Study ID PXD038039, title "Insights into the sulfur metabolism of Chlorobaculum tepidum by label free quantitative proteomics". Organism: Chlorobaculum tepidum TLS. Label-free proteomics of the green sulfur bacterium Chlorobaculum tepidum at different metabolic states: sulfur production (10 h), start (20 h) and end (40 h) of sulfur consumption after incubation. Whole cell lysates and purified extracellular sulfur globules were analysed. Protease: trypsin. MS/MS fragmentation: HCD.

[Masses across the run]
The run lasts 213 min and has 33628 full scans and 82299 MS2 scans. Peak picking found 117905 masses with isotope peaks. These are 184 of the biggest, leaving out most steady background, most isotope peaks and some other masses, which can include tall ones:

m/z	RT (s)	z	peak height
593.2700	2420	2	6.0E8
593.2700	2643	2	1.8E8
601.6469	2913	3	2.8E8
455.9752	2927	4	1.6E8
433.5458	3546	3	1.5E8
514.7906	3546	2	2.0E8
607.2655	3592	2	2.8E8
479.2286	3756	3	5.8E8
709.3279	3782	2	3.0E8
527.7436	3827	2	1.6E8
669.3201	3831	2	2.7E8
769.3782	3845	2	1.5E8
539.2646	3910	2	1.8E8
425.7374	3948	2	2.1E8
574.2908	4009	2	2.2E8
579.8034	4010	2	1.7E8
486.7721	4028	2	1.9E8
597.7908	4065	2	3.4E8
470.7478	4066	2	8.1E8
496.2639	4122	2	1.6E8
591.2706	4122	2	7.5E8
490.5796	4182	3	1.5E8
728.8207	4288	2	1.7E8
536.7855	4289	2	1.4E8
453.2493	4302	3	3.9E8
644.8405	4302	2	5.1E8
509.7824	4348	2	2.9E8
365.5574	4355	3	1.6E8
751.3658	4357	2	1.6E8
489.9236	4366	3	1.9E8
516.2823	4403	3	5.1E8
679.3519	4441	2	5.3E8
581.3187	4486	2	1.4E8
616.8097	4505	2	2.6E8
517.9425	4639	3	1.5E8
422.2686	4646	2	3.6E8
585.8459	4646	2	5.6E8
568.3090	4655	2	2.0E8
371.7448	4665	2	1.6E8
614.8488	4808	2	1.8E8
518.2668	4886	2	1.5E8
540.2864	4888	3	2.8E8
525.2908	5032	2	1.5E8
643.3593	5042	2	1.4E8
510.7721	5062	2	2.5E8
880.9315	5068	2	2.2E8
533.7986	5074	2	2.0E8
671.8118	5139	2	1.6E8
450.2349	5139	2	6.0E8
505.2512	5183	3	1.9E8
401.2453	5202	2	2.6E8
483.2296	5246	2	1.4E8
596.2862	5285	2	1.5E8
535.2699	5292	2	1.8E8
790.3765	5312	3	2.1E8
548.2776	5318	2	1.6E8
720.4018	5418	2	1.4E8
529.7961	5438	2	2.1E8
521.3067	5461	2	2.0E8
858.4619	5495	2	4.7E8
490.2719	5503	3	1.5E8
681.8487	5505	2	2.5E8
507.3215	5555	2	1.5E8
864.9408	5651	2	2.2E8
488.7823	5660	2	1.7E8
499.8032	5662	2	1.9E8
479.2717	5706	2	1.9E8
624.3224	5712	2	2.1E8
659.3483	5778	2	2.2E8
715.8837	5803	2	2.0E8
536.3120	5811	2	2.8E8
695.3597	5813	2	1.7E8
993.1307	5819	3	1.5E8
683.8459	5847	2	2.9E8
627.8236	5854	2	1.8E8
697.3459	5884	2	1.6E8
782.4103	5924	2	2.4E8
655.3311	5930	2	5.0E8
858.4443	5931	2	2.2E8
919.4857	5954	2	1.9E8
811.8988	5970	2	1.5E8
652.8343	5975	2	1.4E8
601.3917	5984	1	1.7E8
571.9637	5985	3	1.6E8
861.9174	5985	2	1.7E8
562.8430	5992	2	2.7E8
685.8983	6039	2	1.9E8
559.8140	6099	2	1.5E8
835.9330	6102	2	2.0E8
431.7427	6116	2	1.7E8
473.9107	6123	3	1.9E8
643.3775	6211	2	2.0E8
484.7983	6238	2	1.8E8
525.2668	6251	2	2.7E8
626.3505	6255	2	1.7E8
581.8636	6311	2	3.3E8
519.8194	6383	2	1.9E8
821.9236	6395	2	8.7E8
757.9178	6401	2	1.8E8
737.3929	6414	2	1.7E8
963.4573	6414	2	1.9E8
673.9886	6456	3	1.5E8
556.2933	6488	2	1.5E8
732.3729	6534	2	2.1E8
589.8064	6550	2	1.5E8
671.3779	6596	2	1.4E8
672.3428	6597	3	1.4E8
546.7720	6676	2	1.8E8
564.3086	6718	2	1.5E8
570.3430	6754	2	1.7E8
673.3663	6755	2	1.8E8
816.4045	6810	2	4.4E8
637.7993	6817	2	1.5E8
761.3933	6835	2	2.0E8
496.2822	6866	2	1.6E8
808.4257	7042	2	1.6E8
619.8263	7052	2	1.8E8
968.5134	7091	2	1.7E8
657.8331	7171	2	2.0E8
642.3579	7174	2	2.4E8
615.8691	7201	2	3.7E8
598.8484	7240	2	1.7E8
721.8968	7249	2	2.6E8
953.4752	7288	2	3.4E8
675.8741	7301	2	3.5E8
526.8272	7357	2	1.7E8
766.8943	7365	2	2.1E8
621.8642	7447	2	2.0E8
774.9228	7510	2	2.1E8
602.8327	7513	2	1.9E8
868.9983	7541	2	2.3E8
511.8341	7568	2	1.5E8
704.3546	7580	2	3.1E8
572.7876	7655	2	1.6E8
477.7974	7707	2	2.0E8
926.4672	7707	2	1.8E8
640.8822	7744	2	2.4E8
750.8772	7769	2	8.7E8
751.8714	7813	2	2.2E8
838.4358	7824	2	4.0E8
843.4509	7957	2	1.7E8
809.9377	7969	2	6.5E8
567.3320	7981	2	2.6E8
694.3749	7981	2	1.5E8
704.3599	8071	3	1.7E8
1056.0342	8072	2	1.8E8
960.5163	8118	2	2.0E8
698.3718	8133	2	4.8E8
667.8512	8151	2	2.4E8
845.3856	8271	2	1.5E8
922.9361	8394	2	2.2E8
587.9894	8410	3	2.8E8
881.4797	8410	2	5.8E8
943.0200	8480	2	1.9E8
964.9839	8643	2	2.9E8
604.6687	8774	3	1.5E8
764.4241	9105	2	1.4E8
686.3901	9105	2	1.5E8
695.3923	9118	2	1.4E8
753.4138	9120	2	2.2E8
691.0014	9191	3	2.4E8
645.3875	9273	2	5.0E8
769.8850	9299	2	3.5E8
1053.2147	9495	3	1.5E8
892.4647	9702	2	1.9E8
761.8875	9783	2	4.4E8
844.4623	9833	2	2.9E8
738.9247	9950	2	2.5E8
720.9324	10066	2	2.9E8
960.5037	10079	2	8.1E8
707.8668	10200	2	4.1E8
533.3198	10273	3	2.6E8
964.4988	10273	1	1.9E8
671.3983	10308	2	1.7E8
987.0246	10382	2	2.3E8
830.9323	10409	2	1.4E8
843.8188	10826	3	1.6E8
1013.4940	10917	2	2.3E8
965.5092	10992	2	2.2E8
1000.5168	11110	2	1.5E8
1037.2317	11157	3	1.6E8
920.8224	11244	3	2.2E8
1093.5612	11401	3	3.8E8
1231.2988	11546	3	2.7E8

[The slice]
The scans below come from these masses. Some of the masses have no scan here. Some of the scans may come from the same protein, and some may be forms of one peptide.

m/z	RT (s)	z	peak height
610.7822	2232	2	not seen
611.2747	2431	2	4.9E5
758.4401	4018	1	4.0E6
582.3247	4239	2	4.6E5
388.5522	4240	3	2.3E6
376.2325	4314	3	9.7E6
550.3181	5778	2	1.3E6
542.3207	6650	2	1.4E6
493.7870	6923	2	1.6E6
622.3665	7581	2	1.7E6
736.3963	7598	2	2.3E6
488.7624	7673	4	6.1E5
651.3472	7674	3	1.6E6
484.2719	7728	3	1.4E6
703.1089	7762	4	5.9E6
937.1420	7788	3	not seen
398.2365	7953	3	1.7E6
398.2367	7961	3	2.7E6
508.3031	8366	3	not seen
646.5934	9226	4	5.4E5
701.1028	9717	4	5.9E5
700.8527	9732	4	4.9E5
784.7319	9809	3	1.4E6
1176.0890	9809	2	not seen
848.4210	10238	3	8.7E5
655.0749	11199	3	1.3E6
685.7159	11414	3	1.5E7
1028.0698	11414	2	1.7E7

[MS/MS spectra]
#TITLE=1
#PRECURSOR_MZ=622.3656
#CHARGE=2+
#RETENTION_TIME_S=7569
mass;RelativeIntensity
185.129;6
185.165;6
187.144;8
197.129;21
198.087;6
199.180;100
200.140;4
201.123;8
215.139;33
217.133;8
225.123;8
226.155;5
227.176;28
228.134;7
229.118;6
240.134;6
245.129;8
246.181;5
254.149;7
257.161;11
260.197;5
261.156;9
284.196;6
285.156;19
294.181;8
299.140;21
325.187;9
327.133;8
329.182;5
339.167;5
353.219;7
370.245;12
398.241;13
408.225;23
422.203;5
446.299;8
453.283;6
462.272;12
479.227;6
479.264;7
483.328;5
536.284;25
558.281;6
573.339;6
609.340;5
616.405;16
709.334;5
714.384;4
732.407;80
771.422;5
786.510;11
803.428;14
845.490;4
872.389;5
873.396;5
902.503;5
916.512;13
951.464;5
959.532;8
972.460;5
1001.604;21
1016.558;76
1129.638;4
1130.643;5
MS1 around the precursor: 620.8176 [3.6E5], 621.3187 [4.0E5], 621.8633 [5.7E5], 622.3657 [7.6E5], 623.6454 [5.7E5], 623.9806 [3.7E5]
Matched peaks:
- 215.139: a2
- 225.123: b2-H2O
- 246.181: y2
- 339.167: b4-H2O
- 446.299: y4
- 616.405: y6
- 786.510: y8
- 1001.604: y11
Proposed peptides:
1) ELGGTGLGLSIVK | 90%
Protein: histidine kinase (CT0658, Q8KEM9)
Probably co-isolated: IIGGGLPVGAFGGK/2 at m/z 621.86, with b2 227.176, y3 261.156, b3 284.196, b5 398.241, y4 408.225, y5 479.264, y6 536.284, y8 732.407, y9 845.490, y11 959.532, y12 1016.558, y13 1129.638

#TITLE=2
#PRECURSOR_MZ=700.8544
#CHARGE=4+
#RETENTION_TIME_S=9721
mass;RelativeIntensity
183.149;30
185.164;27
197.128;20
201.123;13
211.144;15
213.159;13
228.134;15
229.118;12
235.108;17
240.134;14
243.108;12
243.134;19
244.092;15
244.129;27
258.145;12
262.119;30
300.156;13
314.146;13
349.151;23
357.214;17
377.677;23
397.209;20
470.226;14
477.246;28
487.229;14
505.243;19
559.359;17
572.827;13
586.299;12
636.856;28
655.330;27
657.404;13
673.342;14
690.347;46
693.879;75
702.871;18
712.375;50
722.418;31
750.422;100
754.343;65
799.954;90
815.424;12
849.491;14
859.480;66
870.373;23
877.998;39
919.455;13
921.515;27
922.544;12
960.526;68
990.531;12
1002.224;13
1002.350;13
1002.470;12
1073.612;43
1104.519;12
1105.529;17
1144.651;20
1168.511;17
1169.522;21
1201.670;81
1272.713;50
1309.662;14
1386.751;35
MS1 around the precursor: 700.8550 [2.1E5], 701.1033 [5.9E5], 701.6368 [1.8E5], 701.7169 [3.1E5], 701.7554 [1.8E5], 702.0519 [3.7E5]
Matched peaks:
- 240.134: b2-H2O
- 258.145: b2
- 377.677: y6++
- 655.330: b12++
- 690.347: y6-CH4SO
- 702.871: b13-H2O++
- 712.375: b6
- 754.343: y6
- 1104.519: y10-CH4SO
- 1168.511: y10
- 1169.522: y10 isotope
- 1309.662: b12
Proposed peptides:
1) EKHLGFPASVDQLPIGEIDPM[Oxidation]FSEK | 60%
2) something else | 40%
Protein: Ribosomal RNA small subunit methyltransferase G (rsmG, Q8KAK0), if the peptide is right
Probably co-isolated: GGFSGVVLNAGALTHYSIALR/3 at m/z 701.72, with b3 262.119, b4 349.151, b6 505.243, y5 559.359, y6 722.418, y7 859.480, y8 960.526, y9 1073.612, y10 1144.651, y11 1201.670, y12 1272.713, y13 1386.751

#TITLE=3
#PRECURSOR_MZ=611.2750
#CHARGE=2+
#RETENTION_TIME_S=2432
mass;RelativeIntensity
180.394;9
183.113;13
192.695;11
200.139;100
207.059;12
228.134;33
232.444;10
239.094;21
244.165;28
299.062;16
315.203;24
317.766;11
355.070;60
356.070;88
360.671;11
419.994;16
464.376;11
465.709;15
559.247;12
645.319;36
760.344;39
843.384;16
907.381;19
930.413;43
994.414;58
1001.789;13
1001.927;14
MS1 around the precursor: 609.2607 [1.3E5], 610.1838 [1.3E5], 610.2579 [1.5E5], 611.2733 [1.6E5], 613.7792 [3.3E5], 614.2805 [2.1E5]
Matched peaks:
- 200.139: a2
- 228.134: b2
- 244.165: y2
- 315.203: y3
- 645.319: y7
- 760.344: y8
- 843.384: y9-CH4SO
- 907.381: y9
- 930.413: y10-CH4SO
- 994.414: y10
Proposed peptides:
1) NLSM[Oxidation]N[Deamidated]GSADAPK | 99%
Protein: Adenylate kinase (adk, Q8KD69)

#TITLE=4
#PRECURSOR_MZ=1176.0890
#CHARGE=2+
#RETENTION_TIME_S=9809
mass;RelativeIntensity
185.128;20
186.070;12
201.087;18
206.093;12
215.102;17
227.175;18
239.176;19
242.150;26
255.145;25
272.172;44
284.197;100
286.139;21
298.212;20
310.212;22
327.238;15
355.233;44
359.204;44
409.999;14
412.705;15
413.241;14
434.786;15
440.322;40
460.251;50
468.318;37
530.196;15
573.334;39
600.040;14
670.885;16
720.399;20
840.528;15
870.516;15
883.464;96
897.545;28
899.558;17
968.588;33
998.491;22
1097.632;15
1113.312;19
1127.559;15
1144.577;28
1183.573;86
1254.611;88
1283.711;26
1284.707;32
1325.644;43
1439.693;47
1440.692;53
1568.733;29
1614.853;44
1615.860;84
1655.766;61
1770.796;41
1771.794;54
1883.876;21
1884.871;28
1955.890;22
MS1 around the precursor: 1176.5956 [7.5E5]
Matched peaks:
- 185.128: internal LA
- 227.175: internal IL
- 255.145: y2-NH3
- 272.172: y2
- 284.197: b3
- 286.139: internal TSP
- 298.212: internal LLA
- 359.204: y3
- 413.241: internal LALD
- 440.322: a5
- 460.251: y4
- 468.318: b5
- 573.334: y5
- 720.399: y6
- 883.464: y7
- 998.491: y8
- 1183.573: y10
- 1254.611: y11
- 1325.644: y12
- 1439.693: y13
- 1440.692: y13 isotope
- 1568.733: y14
- 1655.766: y15
- 1770.796: y16
- 1771.794: y16 isotope
- 1883.876: y17
- 1884.871: y17 isotope
Proposed peptides:
1) GILLALDSENAAGQDYFITSPR | 90%
Protein: NAD-dependent epimerase/dehydratase family protein/3-beta hydroxysteroid dehydrogenase/isomerase family protein (CT1949, Q8KB45)

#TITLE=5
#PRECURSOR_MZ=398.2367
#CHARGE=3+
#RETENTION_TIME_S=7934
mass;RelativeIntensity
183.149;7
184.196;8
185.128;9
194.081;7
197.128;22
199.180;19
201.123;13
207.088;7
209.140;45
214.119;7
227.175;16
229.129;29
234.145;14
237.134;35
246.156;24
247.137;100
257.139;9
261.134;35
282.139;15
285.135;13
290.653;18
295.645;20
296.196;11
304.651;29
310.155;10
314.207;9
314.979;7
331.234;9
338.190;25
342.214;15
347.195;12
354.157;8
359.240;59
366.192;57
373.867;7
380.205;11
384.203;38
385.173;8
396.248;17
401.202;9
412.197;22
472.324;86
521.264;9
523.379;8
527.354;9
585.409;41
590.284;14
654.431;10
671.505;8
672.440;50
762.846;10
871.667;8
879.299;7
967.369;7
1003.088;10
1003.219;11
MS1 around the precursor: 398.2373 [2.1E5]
Matched peaks:
- 185.128: internal IA
- 199.180: internal LL-CO
- 201.123: internal SL
- 209.140: a2
- 227.175: internal LL
- 229.129: y2-NH3
- 237.134: b2
- 246.156: y2
- 257.139: internal FH-CO
- 261.134: b4++
- 285.135: internal FH
- 295.645: b5-H2O++
- 296.196: internal SLL-H2O
- 304.651: b5++
- 314.207: internal SLL
- 342.214: y3-NH3
- 359.240: y3
- 366.192: b3-H2O
- 384.203: b3
- 396.248: y7-H2O++
- 472.324: y4
- 521.264: b4
- 585.409: y5
- 590.284: b5-H2O
- 654.431: y6-H2O
- 672.440: y6
Proposed peptides:
1) HVFHSLLIAR | 99%
Protein: Ribosomal RNA small subunit methyltransferase G (rsmG, Q8KAK0)

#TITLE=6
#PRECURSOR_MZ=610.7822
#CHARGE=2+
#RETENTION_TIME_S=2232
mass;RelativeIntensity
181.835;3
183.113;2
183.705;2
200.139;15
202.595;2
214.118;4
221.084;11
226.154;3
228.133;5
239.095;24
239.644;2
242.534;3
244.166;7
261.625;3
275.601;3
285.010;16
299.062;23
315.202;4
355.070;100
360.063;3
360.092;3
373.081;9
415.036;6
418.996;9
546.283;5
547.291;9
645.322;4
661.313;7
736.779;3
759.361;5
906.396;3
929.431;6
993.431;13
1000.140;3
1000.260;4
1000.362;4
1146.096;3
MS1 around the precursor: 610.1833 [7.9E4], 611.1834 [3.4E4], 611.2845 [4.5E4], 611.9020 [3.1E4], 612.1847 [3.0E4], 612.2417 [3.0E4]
Compared with scan 3, this peptide measures about 0.99 Da lighter. Shared peaks include scan 3's b2, y2, y3 and y7. Shifted by that mass: that scan's y8 to 759.361, y9 to 906.396, y10 to 993.431.
Matched peaks:
- 200.139: a2
- 226.154: y2-H2O
- 228.133: b2
- 244.166: y2
- 315.202: y3
- 645.322: y7
- 759.361: y8
- 906.396: y9
- 929.431: y10-CH4SO
- 993.431: y10
Proposed peptides:
1) NLSM[Oxidation]NGSADAPK | 99%
Protein: Adenylate kinase (adk, Q8KD69)

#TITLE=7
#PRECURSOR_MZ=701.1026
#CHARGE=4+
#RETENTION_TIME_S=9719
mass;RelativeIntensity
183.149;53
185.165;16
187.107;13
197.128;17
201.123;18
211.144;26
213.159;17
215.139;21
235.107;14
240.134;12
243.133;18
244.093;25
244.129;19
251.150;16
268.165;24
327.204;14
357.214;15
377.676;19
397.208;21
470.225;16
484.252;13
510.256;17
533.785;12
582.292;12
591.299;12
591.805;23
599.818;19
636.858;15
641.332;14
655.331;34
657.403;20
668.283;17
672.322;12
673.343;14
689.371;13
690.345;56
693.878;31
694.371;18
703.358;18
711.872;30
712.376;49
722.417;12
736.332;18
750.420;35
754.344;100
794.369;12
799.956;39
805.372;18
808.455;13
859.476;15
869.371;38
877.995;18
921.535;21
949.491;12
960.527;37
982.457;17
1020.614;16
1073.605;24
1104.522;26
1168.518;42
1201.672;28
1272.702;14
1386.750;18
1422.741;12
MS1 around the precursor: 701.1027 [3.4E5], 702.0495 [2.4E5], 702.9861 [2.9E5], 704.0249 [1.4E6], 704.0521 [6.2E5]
Matched peaks:
- 240.134: b2-H2O
- 268.165: internal PIG
- 377.676: y6++
- 397.208: internal PIGE
- 470.225: internal PASVD
- 484.252: b9++
- 510.256: y4
- 533.785: b10++
- 582.292: b11-H2O++
- 591.299: b11++
- 591.805: b11++ isotope
- 655.331: b12++
- 690.345: y6-CH4SO
- 694.371: b6-H2O
- 703.358: b13-NH3++
- 711.872: b13++
- 712.376: b6
- 736.332: y6-H2O
- 754.344: y6
- 805.372: y7-CH4SO
- 869.371: y7
- 949.491: b9-H2O
- 982.457: y8
- 1104.522: y10-CH4SO
- 1168.518: y10
- 1422.741: b13
Proposed peptides:
1) EKHLGFPASVDQLPIGEIDPM[Oxidation]FSEK isolated at M+1 | 90%
Protein: Ribosomal RNA small subunit methyltransferase G (rsmG, Q8KAK0)

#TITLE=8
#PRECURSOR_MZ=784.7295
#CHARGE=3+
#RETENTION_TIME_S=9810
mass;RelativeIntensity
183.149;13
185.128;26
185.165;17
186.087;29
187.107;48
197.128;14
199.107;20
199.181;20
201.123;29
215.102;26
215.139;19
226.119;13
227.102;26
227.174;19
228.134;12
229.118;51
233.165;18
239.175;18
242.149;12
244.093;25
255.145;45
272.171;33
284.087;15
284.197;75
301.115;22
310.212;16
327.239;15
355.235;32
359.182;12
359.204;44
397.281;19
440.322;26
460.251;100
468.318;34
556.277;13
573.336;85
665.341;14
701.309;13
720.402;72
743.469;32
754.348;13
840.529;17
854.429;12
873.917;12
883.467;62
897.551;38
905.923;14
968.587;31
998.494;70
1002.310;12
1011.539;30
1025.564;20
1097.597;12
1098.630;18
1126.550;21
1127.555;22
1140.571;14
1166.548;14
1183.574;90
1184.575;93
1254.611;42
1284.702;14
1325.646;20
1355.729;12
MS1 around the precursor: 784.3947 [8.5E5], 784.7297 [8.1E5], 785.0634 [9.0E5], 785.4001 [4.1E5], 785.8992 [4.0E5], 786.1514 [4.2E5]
Relative to scan 4, the neutral mass is about 1.00 Da heavier. Shared peaks include scan 4's y4, y5, y6, y7, y8, y10, y11 and y12.
Matched peaks:
- 185.128: internal LA
- 186.087: internal GQ
- 197.128: internal IT-H2O
- 199.181: internal IL-CO
- 201.123: internal LD-CO
- 215.139: internal IT
- 227.174: internal IL
- 229.118: internal LD
- 244.093: internal QD
- 255.145: y2-NH3
- 272.171: y2
- 284.197: b3
- 301.115: internal GQD
- 359.204: y3
- 397.281: b4
- 440.322: a5
- 460.251: y4
- 468.318: b5
- 573.336: y5
- 720.402: y6
- 883.467: y7
- 998.494: y8
- 1126.550: y9
- 1127.555: y9 isotope
- 1166.548: y10-NH3
- 1183.574: y10
- 1184.575: y10 isotope
- 1254.611: y11
- 1325.646: y12
Proposed peptides:
1) GILLALDSEN[Deamidated]AAGQDYFITSPR | 70%
2) GILLALDSENAAGQDYFITSPR isolated at M+1 | 20%
Protein: NAD-dependent epimerase/dehydratase family protein/3-beta hydroxysteroid dehydrogenase/isomerase family protein (CT1949, Q8KB45)

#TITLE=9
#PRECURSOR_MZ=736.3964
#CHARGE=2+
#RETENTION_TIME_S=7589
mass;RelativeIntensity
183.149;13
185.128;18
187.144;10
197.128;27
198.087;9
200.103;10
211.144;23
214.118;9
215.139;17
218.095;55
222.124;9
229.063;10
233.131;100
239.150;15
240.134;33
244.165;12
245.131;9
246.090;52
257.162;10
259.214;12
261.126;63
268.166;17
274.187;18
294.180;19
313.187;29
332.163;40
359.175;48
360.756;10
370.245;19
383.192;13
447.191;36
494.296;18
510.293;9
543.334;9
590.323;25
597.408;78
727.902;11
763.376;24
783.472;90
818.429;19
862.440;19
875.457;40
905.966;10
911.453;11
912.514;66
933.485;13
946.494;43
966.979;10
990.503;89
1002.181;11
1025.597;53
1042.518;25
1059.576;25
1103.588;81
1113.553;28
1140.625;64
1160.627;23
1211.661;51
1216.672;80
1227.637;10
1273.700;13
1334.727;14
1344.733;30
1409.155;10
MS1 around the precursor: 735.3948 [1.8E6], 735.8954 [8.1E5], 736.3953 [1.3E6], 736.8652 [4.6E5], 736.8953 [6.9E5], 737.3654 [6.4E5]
Matched peaks:
- 197.128: b2-CH4SO
- 233.131: a2
- 257.162: y2-NH3
- 261.126: b2
- 268.166: b3-CH4SO
- 274.187: y2
- 332.163: b3
- 370.245: y3-NH3
- 383.192: b4-CH4SO
- 447.191: b4
- 597.408: y5
- 783.472: y7
- 912.514: y8
- 1025.597: y9
- 1140.625: y10
- 1211.661: y11
Proposed peptides:
1) M[Oxidation]LADLEGEPLIVR | 99%
Protein: 3-deoxy-manno-octulosonate cytidylyltransferase (kdsB, Q8KBF7)

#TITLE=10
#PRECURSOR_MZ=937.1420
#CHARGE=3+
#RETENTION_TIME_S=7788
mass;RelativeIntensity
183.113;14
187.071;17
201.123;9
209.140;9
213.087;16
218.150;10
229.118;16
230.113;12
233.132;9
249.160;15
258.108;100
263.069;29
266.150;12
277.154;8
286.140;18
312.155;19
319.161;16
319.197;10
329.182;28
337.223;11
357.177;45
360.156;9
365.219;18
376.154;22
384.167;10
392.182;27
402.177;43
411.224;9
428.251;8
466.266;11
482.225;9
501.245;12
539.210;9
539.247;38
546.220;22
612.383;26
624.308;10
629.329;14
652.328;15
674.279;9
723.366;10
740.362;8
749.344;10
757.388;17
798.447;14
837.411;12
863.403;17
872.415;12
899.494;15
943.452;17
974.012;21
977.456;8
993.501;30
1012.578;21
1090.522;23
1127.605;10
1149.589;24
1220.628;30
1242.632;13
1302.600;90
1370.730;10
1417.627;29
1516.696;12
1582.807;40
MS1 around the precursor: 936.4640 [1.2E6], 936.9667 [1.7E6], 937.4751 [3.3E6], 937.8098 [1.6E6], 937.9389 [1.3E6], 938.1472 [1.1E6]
Matched peaks:
- 266.150: internal PPA
- 312.155: internal VPD
- 365.219: internal PPAV
- 384.167: b3-H2O
- 402.177: b3
- 501.245: b4
- 612.383: y5
- 798.447: y7
- 863.403: b7
- 899.494: y8
- 974.012: y18++
- 1012.578: y9
- 1090.522: b20-H2O++
- 1127.605: y10
- 1242.632: y11
- 1370.730: y12
- 1582.807: y14
Proposed peptides:
1) TYHVTFNPPAVPDKDDLTGEPLVQR | 90%
Protein: Adenylate kinase (adk, Q8KD69)
Probably co-isolated: AGEVVDPDFADQYFTAK/2 at m/z 936.94, with y2 218.150, b3 258.108, y3 319.197, b4 357.177, y4 466.266, y5 629.329, y6 757.388, y7 872.415, y8 943.452, y11 1302.600, y12 1417.627, y13 1516.696

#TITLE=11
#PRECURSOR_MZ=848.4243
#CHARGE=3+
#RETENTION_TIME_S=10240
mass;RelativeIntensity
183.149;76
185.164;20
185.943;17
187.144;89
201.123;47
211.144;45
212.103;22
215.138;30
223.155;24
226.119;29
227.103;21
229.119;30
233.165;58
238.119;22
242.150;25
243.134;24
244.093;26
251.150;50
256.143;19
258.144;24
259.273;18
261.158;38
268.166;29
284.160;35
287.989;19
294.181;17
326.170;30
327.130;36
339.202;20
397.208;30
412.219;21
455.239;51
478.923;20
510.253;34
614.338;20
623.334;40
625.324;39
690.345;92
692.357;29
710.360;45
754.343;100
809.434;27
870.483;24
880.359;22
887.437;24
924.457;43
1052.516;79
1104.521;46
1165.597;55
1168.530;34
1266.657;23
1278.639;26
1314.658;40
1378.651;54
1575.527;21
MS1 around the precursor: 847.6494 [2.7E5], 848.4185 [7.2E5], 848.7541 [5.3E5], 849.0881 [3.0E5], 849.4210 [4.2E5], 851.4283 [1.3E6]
Matched peaks:
- 223.155: a2
- 251.150: b2
- 258.144: y2-H2O
- 268.166: internal PIG
- 326.170: internal IDP
- 339.202: internal QLP
- 397.208: internal PIGE
- 455.239: b4
- 510.253: y4
- 623.334: b6
- 690.345: y6-CH4SO
- 692.357: b7-H2O
- 710.360: b7
- 754.343: y6
- 809.434: b8
- 924.457: b9
- 1052.516: b10
- 1104.521: y10-CH4SO
- 1165.597: b11
- 1168.530: y10
- 1314.658: y12-CH4SO
- 1378.651: y12
Proposed peptides:
1) HLGFPASVDQLPIGEIDPM[Oxidation]FSEK | 99%
Protein: Ribosomal RNA small subunit methyltransferase G (rsmG, Q8KAK0)

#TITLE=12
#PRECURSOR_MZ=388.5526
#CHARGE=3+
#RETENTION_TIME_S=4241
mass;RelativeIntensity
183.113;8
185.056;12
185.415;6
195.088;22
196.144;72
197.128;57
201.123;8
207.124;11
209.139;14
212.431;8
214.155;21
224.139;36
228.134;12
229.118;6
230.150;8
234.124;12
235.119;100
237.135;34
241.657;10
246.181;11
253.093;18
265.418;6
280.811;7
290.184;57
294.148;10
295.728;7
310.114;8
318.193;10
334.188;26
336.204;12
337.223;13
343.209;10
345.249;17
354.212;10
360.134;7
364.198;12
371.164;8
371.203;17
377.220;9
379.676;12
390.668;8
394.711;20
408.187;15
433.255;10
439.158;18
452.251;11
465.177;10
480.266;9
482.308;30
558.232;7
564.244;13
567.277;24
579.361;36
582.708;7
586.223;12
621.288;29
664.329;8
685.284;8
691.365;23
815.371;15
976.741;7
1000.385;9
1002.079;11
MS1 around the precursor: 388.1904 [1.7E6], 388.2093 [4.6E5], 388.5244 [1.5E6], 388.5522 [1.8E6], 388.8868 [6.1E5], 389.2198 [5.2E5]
Matched peaks:
- 214.155: a2
- 224.139: b2-H2O
- 241.657: y4++
- 246.181: y2
- 290.184: y5++
- 334.188: internal PHV
- 336.204: internal HVV
- 337.223: b3-H2O
- 345.249: y3
- 433.255: internal PHVV
- 452.251: b4-H2O
- 482.308: y4
- 567.277: b5-H2O
- 579.361: y5
- 664.329: b6-H2O
Proposed peptides:
1) QIIDDPHVVK | 90%
Protein: 3-deoxy-manno-octulosonate cytidylyltransferase (kdsB, Q8KBF7)

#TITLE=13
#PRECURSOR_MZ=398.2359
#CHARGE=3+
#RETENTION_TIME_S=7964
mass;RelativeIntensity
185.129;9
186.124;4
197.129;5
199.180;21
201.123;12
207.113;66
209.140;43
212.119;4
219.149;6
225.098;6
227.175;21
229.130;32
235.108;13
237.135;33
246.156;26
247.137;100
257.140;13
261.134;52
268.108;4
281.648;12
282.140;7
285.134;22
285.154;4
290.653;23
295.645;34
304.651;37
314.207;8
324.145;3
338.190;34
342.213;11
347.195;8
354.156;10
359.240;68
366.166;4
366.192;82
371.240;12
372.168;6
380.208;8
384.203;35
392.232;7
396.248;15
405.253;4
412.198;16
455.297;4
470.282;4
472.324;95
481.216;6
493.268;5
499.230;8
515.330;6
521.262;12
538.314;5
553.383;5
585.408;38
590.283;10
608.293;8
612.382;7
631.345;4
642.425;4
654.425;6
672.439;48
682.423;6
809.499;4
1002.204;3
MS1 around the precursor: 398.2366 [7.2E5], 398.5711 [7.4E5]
Same precursor as scan 5. Recurring here: that scan's b4, b4++, b5++, y2, y3, y4, y5 and y6.
Matched peaks:
- 185.129: internal IA
- 199.180: internal LL-CO
- 201.123: internal SL
- 209.140: a2
- 225.098: internal HS
- 227.175: internal LL
- 229.130: y2-NH3
- 237.135: b2
- 246.156: y2
- 257.140: internal FH-CO
- 261.134: b4++
- 285.134: internal FH
- 295.645: b5-H2O++
- 304.651: b5++
- 314.207: internal SLL
- 342.213: y3-NH3
- 354.156: internal FHS-H2O
- 359.240: y3
- 366.192: b3-H2O
- 372.168: internal FHS
- 384.203: b3
- 392.232: p-H2O+++
- 396.248: y7-H2O++
- 405.253: y7++
- 455.297: y4-NH3
- 472.324: y4
- 493.268: a4
- 521.262: b4
- 585.408: y5
- 590.283: b5-H2O
- 608.293: b5
- 654.425: y6-H2O
- 672.439: y6
- 809.499: y7
Proposed peptides:
1) HVFHSLLIAR | 99%
Protein: Ribosomal RNA small subunit methyltransferase G (rsmG, Q8KAK0)

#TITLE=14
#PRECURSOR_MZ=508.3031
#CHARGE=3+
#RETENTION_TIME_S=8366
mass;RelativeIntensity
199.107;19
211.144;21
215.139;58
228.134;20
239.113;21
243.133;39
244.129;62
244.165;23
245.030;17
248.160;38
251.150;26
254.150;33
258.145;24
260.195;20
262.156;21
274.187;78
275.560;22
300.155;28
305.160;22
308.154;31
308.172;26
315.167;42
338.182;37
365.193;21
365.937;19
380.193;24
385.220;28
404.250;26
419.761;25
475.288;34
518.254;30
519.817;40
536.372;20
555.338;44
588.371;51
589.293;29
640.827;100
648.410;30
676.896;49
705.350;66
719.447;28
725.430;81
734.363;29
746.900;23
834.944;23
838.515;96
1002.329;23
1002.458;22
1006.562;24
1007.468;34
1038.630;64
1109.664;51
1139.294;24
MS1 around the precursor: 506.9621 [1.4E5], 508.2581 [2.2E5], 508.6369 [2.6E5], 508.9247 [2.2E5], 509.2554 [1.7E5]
Matched peaks:
- 228.134: internal GVA
- 244.129: internal VSG
- 248.160: y2
- 258.145: b3
- 315.167: b4
- 404.250: y4
- 419.761: y8++
- 475.288: y5
- 519.817: y10++
- 555.338: y11++
- 588.371: y6
- 676.896: y14++
- 725.430: y7
- 838.515: y8
- 1038.630: y10
- 1109.664: y11
Proposed peptides:
1) AVSGVASIIHLAGVTK | 99%
Protein: NAD-dependent epimerase/dehydratase family protein/3-beta hydroxysteroid dehydrogenase/isomerase family protein (CT1949, Q8KB45)

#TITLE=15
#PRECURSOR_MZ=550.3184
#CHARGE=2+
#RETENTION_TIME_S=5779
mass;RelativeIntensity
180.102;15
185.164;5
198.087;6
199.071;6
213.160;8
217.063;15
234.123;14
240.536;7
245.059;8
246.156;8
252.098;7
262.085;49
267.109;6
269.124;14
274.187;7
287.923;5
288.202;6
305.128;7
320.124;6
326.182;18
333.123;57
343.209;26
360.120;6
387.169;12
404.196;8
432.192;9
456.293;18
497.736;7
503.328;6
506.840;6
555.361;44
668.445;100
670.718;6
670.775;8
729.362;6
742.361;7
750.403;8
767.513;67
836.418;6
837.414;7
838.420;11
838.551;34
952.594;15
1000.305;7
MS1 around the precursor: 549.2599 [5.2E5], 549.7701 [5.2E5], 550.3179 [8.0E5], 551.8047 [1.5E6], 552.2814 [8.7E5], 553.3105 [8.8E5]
Matched peaks:
- 185.164: internal VI-CO
- 198.087: b2-CH4SO
- 213.160: internal VI
- 245.059: b2-NH3
- 246.156: y2
- 262.085: b2
- 269.124: b3-CH4SO
- 305.128: a3
- 326.182: y3-NH3
- 333.123: b3
- 343.209: y3
- 404.196: a4
- 432.192: b4
- 456.293: y4
- 555.361: y5
- 668.445: y6
- 767.513: y7
- 838.551: y8
- 952.594: y9
Proposed peptides:
1) M[Oxidation]NAVIVIPAR | 99%
Protein: 3-deoxy-manno-octulosonate cytidylyltransferase (kdsB, Q8KBF7)

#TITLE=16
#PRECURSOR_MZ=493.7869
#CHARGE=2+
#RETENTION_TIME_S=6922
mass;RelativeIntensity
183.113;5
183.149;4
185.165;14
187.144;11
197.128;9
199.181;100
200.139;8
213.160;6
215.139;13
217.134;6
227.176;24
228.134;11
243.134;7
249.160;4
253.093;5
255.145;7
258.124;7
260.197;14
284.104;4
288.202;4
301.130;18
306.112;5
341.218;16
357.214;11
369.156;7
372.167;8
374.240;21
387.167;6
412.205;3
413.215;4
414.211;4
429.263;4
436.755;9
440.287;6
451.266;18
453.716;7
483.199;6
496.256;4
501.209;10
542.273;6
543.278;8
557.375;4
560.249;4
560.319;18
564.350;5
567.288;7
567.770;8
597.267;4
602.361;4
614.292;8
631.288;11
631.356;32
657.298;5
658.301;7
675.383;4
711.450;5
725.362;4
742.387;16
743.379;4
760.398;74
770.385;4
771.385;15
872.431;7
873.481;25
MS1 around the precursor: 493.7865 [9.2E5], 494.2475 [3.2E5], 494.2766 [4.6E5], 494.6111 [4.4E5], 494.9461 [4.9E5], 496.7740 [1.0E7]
Matched peaks:
- 199.181: a2
- 200.139: internal NL-CO
- 215.139: internal LE-CO
- 227.176: b2
- 228.134: internal NL
- 243.134: internal LE
- 258.124: internal AW
- 260.197: y2
- 301.130: internal WN
- 357.214: y3-NH3
- 369.156: internal EAW-H2O
- 372.167: internal AWN
- 374.240: y3
- 387.167: internal EAW
- 414.211: internal WNL
- 501.209: internal EAWN
- 560.319: y4
- 631.356: y5
- 742.387: y6-H2O
- 743.379: y6-NH3
- 760.398: y6
- 873.481: y7
Proposed peptides:
1) LLEAWNLK | 99%
Protein: Ribosomal RNA small subunit methyltransferase G (rsmG, Q8KAK0)

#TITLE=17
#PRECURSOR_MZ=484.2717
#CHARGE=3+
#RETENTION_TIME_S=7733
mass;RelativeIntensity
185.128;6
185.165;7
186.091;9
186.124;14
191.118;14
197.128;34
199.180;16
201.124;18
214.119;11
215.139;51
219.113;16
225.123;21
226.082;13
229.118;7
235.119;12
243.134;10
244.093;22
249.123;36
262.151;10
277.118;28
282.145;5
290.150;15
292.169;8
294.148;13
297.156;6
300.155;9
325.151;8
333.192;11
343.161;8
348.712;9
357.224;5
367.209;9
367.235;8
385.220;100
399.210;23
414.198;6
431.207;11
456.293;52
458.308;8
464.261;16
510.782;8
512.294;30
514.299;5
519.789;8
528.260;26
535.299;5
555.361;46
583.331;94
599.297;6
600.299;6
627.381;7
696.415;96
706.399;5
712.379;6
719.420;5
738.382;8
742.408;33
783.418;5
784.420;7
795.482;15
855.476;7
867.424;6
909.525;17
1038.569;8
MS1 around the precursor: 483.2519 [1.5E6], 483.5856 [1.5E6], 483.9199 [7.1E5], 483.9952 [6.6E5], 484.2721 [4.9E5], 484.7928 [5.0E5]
Matched peaks:
- 215.139: a2
- 225.123: b2-H2O
- 243.134: b2
- 262.151: y2
- 282.145: b3-H2O
- 292.169: y5++
- 300.155: b3
- 325.151: internal ENV-H2O
- 343.161: internal ENV
- 348.712: y6++
- 399.210: y3
- 414.198: internal GLEN
- 510.782: y9-H2O++
- 512.294: y4
- 519.789: y9++
- 583.331: y5
- 696.415: y6
- 795.482: y7
- 909.525: y8
- 1038.569: y9
Proposed peptides:
1) ELGLENVIALHSR | 99%
Protein: Ribosomal RNA small subunit methyltransferase G (rsmG, Q8KAK0)
Probably co-isolated: FEVAFAALAPHM[Oxidation]K/3 at m/z 483.25, with b2 277.118, y2 294.148, y3 431.207, y4 528.260, y5 599.297, y6 712.379, y7 783.418

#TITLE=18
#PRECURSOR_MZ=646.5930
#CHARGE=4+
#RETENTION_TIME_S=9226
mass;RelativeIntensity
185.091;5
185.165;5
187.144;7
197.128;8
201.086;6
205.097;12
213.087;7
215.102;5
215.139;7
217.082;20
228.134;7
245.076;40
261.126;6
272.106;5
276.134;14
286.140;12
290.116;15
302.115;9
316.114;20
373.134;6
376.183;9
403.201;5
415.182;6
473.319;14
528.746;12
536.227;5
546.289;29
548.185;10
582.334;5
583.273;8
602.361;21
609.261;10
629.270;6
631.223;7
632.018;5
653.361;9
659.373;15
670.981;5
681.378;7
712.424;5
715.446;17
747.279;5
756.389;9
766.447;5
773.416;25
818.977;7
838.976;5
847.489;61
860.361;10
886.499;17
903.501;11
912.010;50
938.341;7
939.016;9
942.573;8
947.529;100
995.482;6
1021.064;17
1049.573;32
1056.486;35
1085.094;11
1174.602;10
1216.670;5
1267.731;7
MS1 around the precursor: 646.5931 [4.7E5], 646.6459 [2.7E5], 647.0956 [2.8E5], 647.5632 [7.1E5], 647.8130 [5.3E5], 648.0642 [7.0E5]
Matched peaks:
- 197.128: internal PV
- 201.086: internal EA
- 205.097: internal GF
- 215.102: internal VD
- 217.082: internal DE-CO
- 228.134: internal NL
- 245.076: internal DE
- 276.134: internal AGF
- 286.140: b3
- 316.114: internal DEA
- 373.134: internal DEAG
- 415.182: b4
- 473.319: y4
- 602.361: y5
- 632.018: y17+++
- 712.424: y12++
- 715.446: y6
- 818.977: y14++
- 838.976: y15-NH3++
- 847.489: y15++
- 903.501: y16-NH3++
- 912.010: y16++
- 939.016: y17-NH3++
- 942.573: y8
- 947.529: y17++
- 1021.064: y18++
- 1049.573: y19++
- 1085.094: y20++
- 1267.731: y11
Proposed peptides:
1) AVDEAGFAEGNVRPVENLLEAVKR | 99%
Protein: NAD-dependent epimerase/dehydratase family protein/3-beta hydroxysteroid dehydrogenase/isomerase family protein (CT1949, Q8KB45)

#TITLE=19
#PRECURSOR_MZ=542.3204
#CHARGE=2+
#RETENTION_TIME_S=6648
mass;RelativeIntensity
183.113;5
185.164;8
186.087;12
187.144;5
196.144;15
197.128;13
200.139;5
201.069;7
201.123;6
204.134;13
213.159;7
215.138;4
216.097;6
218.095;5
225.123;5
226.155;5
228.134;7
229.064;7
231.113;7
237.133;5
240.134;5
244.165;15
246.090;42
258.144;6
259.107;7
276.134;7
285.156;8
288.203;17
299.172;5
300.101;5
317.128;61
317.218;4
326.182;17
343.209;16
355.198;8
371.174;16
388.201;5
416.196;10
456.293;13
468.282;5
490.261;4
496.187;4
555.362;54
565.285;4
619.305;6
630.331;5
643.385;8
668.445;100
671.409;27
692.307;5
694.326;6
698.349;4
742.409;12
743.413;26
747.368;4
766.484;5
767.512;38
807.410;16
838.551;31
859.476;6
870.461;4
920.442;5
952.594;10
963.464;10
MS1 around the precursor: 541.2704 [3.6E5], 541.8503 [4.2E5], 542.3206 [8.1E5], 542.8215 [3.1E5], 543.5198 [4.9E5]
Against scan 15, the neutral mass is about 16.00 Da lighter. The peaks in common include scan 15's y3, y4, y5, y6, y7, y8 and y9. Moved by the same mass: that scan's b2 to 246.090, b3 to 317.128, b4 to 416.196.
Matched peaks:
- 185.164: internal VI-CO
- 186.087: internal NA
- 213.159: internal VI
- 218.095: a2
- 229.064: b2-NH3
- 246.090: b2
- 285.156: internal NAV
- 300.101: b3-NH3
- 317.128: b3
- 326.182: y3-NH3
- 343.209: y3
- 388.201: a4
- 416.196: b4
- 456.293: y4
- 468.282: y9-NH3++
- 555.362: y5
- 668.445: y6
- 767.512: y7
- 838.551: y8
- 952.594: y9
Proposed peptides:
1) MNAVIVIPAR | 99%
Protein: 3-deoxy-manno-octulosonate cytidylyltransferase (kdsB, Q8KBF7)

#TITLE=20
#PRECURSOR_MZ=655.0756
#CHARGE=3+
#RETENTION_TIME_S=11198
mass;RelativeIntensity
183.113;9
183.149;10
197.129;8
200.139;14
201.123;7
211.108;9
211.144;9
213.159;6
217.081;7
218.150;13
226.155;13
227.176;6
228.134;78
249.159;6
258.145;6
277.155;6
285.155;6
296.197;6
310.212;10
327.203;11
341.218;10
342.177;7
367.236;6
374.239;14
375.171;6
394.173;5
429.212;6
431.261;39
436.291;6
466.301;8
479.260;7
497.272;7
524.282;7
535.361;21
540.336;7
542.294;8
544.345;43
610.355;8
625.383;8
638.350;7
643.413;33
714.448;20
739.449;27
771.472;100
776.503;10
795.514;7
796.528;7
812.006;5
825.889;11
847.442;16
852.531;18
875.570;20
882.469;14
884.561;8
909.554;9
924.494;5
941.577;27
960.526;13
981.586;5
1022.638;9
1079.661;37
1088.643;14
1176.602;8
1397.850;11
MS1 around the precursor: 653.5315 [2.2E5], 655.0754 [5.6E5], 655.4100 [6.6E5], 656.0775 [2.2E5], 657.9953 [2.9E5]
Matched peaks:
- 183.149: internal LP-CO
- 200.139: a2
- 201.123: y2-NH3
- 211.108: b2-NH3
- 211.144: internal LP
- 213.159: internal LV
- 218.150: y2
- 226.155: internal PK
- 228.134: b2
- 285.155: internal GGVA
- 310.212: internal PLV
- 327.203: internal VLGG
- 341.218: b3
- 374.239: y4
- 431.261: y5
- 436.291: internal LPKP
- 535.361: internal PKPLV
- 540.336: b10++
- 544.345: y6
- 625.383: b12++
- 643.413: y7
- 714.448: y8
- 771.472: y9
- 776.503: b7
- 812.006: y17++
- 875.570: b8
- 884.561: y10
- 941.577: y11
- 1022.638: b9
- 1079.661: b10
- 1088.643: y12
- 1397.850: y15
Proposed peptides:
1) LNLPKPLVFGLGAVLGGVAK | 99%
Protein: NAD-dependent epimerase/dehydratase family protein/3-beta hydroxysteroid dehydrogenase/isomerase family protein (CT1949, Q8KB45)
Probably co-isolated: INM[Oxidation]LEAVSELDETLLEK/3 at m/z 655.00, with b3 375.171, y7 847.442, y8 960.526, y10 1176.602

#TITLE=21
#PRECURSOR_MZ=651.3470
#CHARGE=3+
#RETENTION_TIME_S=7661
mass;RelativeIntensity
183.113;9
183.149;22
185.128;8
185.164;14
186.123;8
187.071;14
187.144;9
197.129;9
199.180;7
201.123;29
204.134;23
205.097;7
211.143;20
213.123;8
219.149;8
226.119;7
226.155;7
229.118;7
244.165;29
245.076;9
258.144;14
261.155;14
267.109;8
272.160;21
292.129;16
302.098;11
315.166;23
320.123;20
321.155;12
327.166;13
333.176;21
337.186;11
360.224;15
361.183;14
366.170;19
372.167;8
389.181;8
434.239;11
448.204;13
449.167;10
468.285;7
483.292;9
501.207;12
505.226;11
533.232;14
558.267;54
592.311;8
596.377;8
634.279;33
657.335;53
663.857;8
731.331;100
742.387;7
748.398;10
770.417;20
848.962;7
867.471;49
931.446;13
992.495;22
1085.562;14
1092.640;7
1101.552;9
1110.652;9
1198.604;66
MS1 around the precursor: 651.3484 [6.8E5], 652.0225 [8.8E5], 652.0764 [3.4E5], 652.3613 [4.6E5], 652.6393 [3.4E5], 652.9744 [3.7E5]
Matched peaks:
- 321.155: y2-NH3
- 372.167: internal AYH
- 434.239: y7++
- 501.207: internal AYHE
- 558.267: y4
- 657.335: y5
- 742.387: b6
- 770.417: y6
- 867.471: y7
- 1085.562: b9
Proposed peptides:
1) LKAYHELTEPLVGYYR | 90%
Protein: Adenylate kinase (adk, Q8KD69)
Probably co-isolated: SGLSLAVKPGISLPTGDADR/3 at m/z 652.02, with b3 258.144, y3 361.183, y5 533.232, y6 634.279, y7 731.331, y9 931.446, y11 1101.552, b12 1110.652, y12 1198.604

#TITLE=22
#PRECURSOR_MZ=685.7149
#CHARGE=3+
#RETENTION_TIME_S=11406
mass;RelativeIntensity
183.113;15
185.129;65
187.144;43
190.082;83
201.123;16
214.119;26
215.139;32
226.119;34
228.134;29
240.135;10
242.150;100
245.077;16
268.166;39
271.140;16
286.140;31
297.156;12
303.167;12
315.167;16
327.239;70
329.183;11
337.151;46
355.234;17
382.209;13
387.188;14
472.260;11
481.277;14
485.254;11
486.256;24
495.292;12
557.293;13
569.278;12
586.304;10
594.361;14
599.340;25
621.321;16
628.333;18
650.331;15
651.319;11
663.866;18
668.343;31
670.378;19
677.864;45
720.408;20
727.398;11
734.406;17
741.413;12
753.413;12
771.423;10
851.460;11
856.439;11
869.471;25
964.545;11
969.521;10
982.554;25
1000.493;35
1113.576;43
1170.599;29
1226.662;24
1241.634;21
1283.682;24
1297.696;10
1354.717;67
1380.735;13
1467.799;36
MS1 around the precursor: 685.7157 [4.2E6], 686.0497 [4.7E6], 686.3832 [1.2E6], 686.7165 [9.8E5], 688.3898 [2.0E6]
Matched peaks:
- 185.129: b2
- 190.082: y2
- 228.134: internal GIG
- 242.150: b3
- 286.140: y3-NH3
- 303.167: y3
- 327.239: a4
- 329.183: internal TLN
- 355.234: b4
- 387.188: y4-NH3
- 486.256: internal IKDE
- 495.292: b6-H2O
- 594.361: b7-H2O
- 677.864: b13++
- 734.406: b14++
- 741.413: b8
- 851.460: b9-H2O
- 869.471: b9
- 964.545: b10-H2O
- 982.554: b10
- 1297.696: y12-NH3
- 1354.717: b13
- 1467.799: b14
Proposed peptides:
1) IAGIGTVEQIKDEIIATLNG | 99%
Protein: Adenylate kinase (adk, Q8KD69)

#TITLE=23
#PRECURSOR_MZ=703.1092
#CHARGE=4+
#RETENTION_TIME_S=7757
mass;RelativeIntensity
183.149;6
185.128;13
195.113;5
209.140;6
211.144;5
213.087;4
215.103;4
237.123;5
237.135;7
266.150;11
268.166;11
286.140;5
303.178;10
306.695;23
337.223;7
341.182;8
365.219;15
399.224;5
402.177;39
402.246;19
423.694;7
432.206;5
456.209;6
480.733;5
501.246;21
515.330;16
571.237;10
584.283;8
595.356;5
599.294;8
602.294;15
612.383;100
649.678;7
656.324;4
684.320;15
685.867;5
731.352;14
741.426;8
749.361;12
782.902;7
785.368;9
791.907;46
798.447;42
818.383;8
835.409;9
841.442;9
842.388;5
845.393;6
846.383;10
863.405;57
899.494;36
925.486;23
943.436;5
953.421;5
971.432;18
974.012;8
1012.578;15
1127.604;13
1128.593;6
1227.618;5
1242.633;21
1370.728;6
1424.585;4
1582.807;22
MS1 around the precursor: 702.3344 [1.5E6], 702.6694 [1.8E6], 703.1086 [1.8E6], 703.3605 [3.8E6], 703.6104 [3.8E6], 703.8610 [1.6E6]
The same neutral mass as scan 10, at another charge. The peaks in common include scan 10's y7, y8, y9, y10, y11, y12, y14 and y18++.
Matched peaks:
- 183.149: internal PL-CO
- 195.113: internal PP
- 209.140: internal HV-CO
- 211.144: internal PL
- 213.087: internal PD
- 237.123: a2
- 237.135: internal HV
- 266.150: internal PPA
- 268.166: internal PAV
- 303.178: y2
- 306.695: y5++
- 341.182: internal PDK
- 365.219: internal PPAV
- 402.177: b3
- 402.246: y3
- 423.694: b7-NH3++
- 432.206: b7++
- 456.209: internal PDKD
- 480.733: b8++
- 501.246: b4
- 515.330: y4
- 571.237: internal PDKDD
- 584.283: b5-H2O
- 595.356: y5-NH3
- 602.294: b5
- 612.383: y5
- 649.678: y18+++
- 684.320: internal PDKDDL
- 685.867: y12++
- 731.352: b6-H2O
- 741.426: y6
- 749.361: b6
- 782.902: y14-H2O++
- 791.907: y14++
- 798.447: y7
- 835.409: a7
- 841.442: y15++
- 845.393: b7-H2O
- 846.383: b7-NH3
- 863.405: b7
- 899.494: y8
- 925.486: y17++
- 943.436: b8-NH3
- 974.012: y18++
- 1012.578: y9
- 1127.604: y10
- 1227.618: b11
- 1242.633: y11
- 1370.728: y12
- 1582.807: y14
Proposed peptides:
1) TYHVTFNPPAVPDKDDLTGEPLVQR | 99%
Protein: Adenylate kinase (adk, Q8KD69)

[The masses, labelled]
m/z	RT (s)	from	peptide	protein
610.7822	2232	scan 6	NLSM[Oxidation]NGSADAPK	adk
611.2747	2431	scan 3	NLSM[Oxidation]N[Deamidated]GSADAPK	adk
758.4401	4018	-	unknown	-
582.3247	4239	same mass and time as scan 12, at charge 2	QIIDDPHVVK	kdsB
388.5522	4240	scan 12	QIIDDPHVVK	kdsB
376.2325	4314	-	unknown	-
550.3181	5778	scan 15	M[Oxidation]NAVIVIPAR	kdsB
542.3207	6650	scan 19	MNAVIVIPAR	kdsB
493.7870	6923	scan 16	LLEAWNLK	rsmG
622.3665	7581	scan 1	ELGGTGLGLSIVK	histidine kinase (Q8KEM9)
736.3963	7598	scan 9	M[Oxidation]LADLEGEPLIVR	kdsB
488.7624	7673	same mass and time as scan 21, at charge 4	LKAYHELTEPLVGYYR	adk
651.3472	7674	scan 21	LKAYHELTEPLVGYYR	adk
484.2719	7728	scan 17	ELGLENVIALHSR	rsmG
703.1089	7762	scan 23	TYHVTFNPPAVPDKDDLTGEPLVQR	adk
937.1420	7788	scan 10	TYHVTFNPPAVPDKDDLTGEPLVQR	adk
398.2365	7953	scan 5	HVFHSLLIAR	rsmG
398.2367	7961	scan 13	HVFHSLLIAR	rsmG
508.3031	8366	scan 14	AVSGVASIIHLAGVTK	NAD-dependent epimerase/dehydratase family protein/3-beta hydroxysteroid dehydrogenase/isomerase family protein (Q8KB45)
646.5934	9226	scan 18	AVDEAGFAEGNVRPVENLLEAVKR	NAD-dependent epimerase/dehydratase family protein/3-beta hydroxysteroid dehydrogenase/isomerase family protein (Q8KB45)
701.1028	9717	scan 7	EKHLGFPASVDQLPIGEIDPM[Oxidation]FSEK isolated at M+1	rsmG
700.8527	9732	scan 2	EKHLGFPASVDQLPIGEIDPM[Oxidation]FSEK (uncertain)	rsmG, if the peptide is right
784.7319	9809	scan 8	GILLALDSEN[Deamidated]AAGQDYFITSPR (uncertain)	NAD-dependent epimerase/dehydratase family protein/3-beta hydroxysteroid dehydrogenase/isomerase family protein (Q8KB45)
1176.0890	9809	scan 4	GILLALDSENAAGQDYFITSPR	NAD-dependent epimerase/dehydratase family protein/3-beta hydroxysteroid dehydrogenase/isomerase family protein (Q8KB45)
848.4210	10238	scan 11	HLGFPASVDQLPIGEIDPM[Oxidation]FSEK	rsmG
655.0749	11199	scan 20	LNLPKPLVFGLGAVLGGVAK	NAD-dependent epimerase/dehydratase family protein/3-beta hydroxysteroid dehydrogenase/isomerase family protein (Q8KB45)
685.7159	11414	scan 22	IAGIGTVEQIKDEIIATLNG	adk
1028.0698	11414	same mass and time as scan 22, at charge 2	IAGIGTVEQIKDEIIATLNG	adk

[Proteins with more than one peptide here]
- Scans 3, 6, 10, 21, 22 and 23: 4 peptides of Adenylate kinase (adk, Q8KD69). These scans cover residues 132-156, 168-195 and 199-218 of its 218 residues.
- Scans 4, 8, 14, 18 and 20: 4 peptides of NAD-dependent epimerase/dehydratase family protein/3-beta hydroxysteroid dehydrogenase/isomerase family protein (CT1949, Q8KB45). These scans cover residues 67-106, 215-236 and 259-278 of its 335 residues.
- Scans 5, 7, 11, 13, 16 and 17: 5 peptides of Ribosomal RNA small subunit methyltransferase G (rsmG, Q8KAK0). These scans cover residues 33-40, 56-65, 117-129 and 186-210 of its 217 residues. Scan 2 may belong here too.
- Scans 9, 12, 15 and 19: 3 peptides of 3-deoxy-manno-octulosonate cytidylyltransferase (kdsB, Q8KBF7). These scans cover residues 1-10, 20-32 and 136-145 of its 248 residues.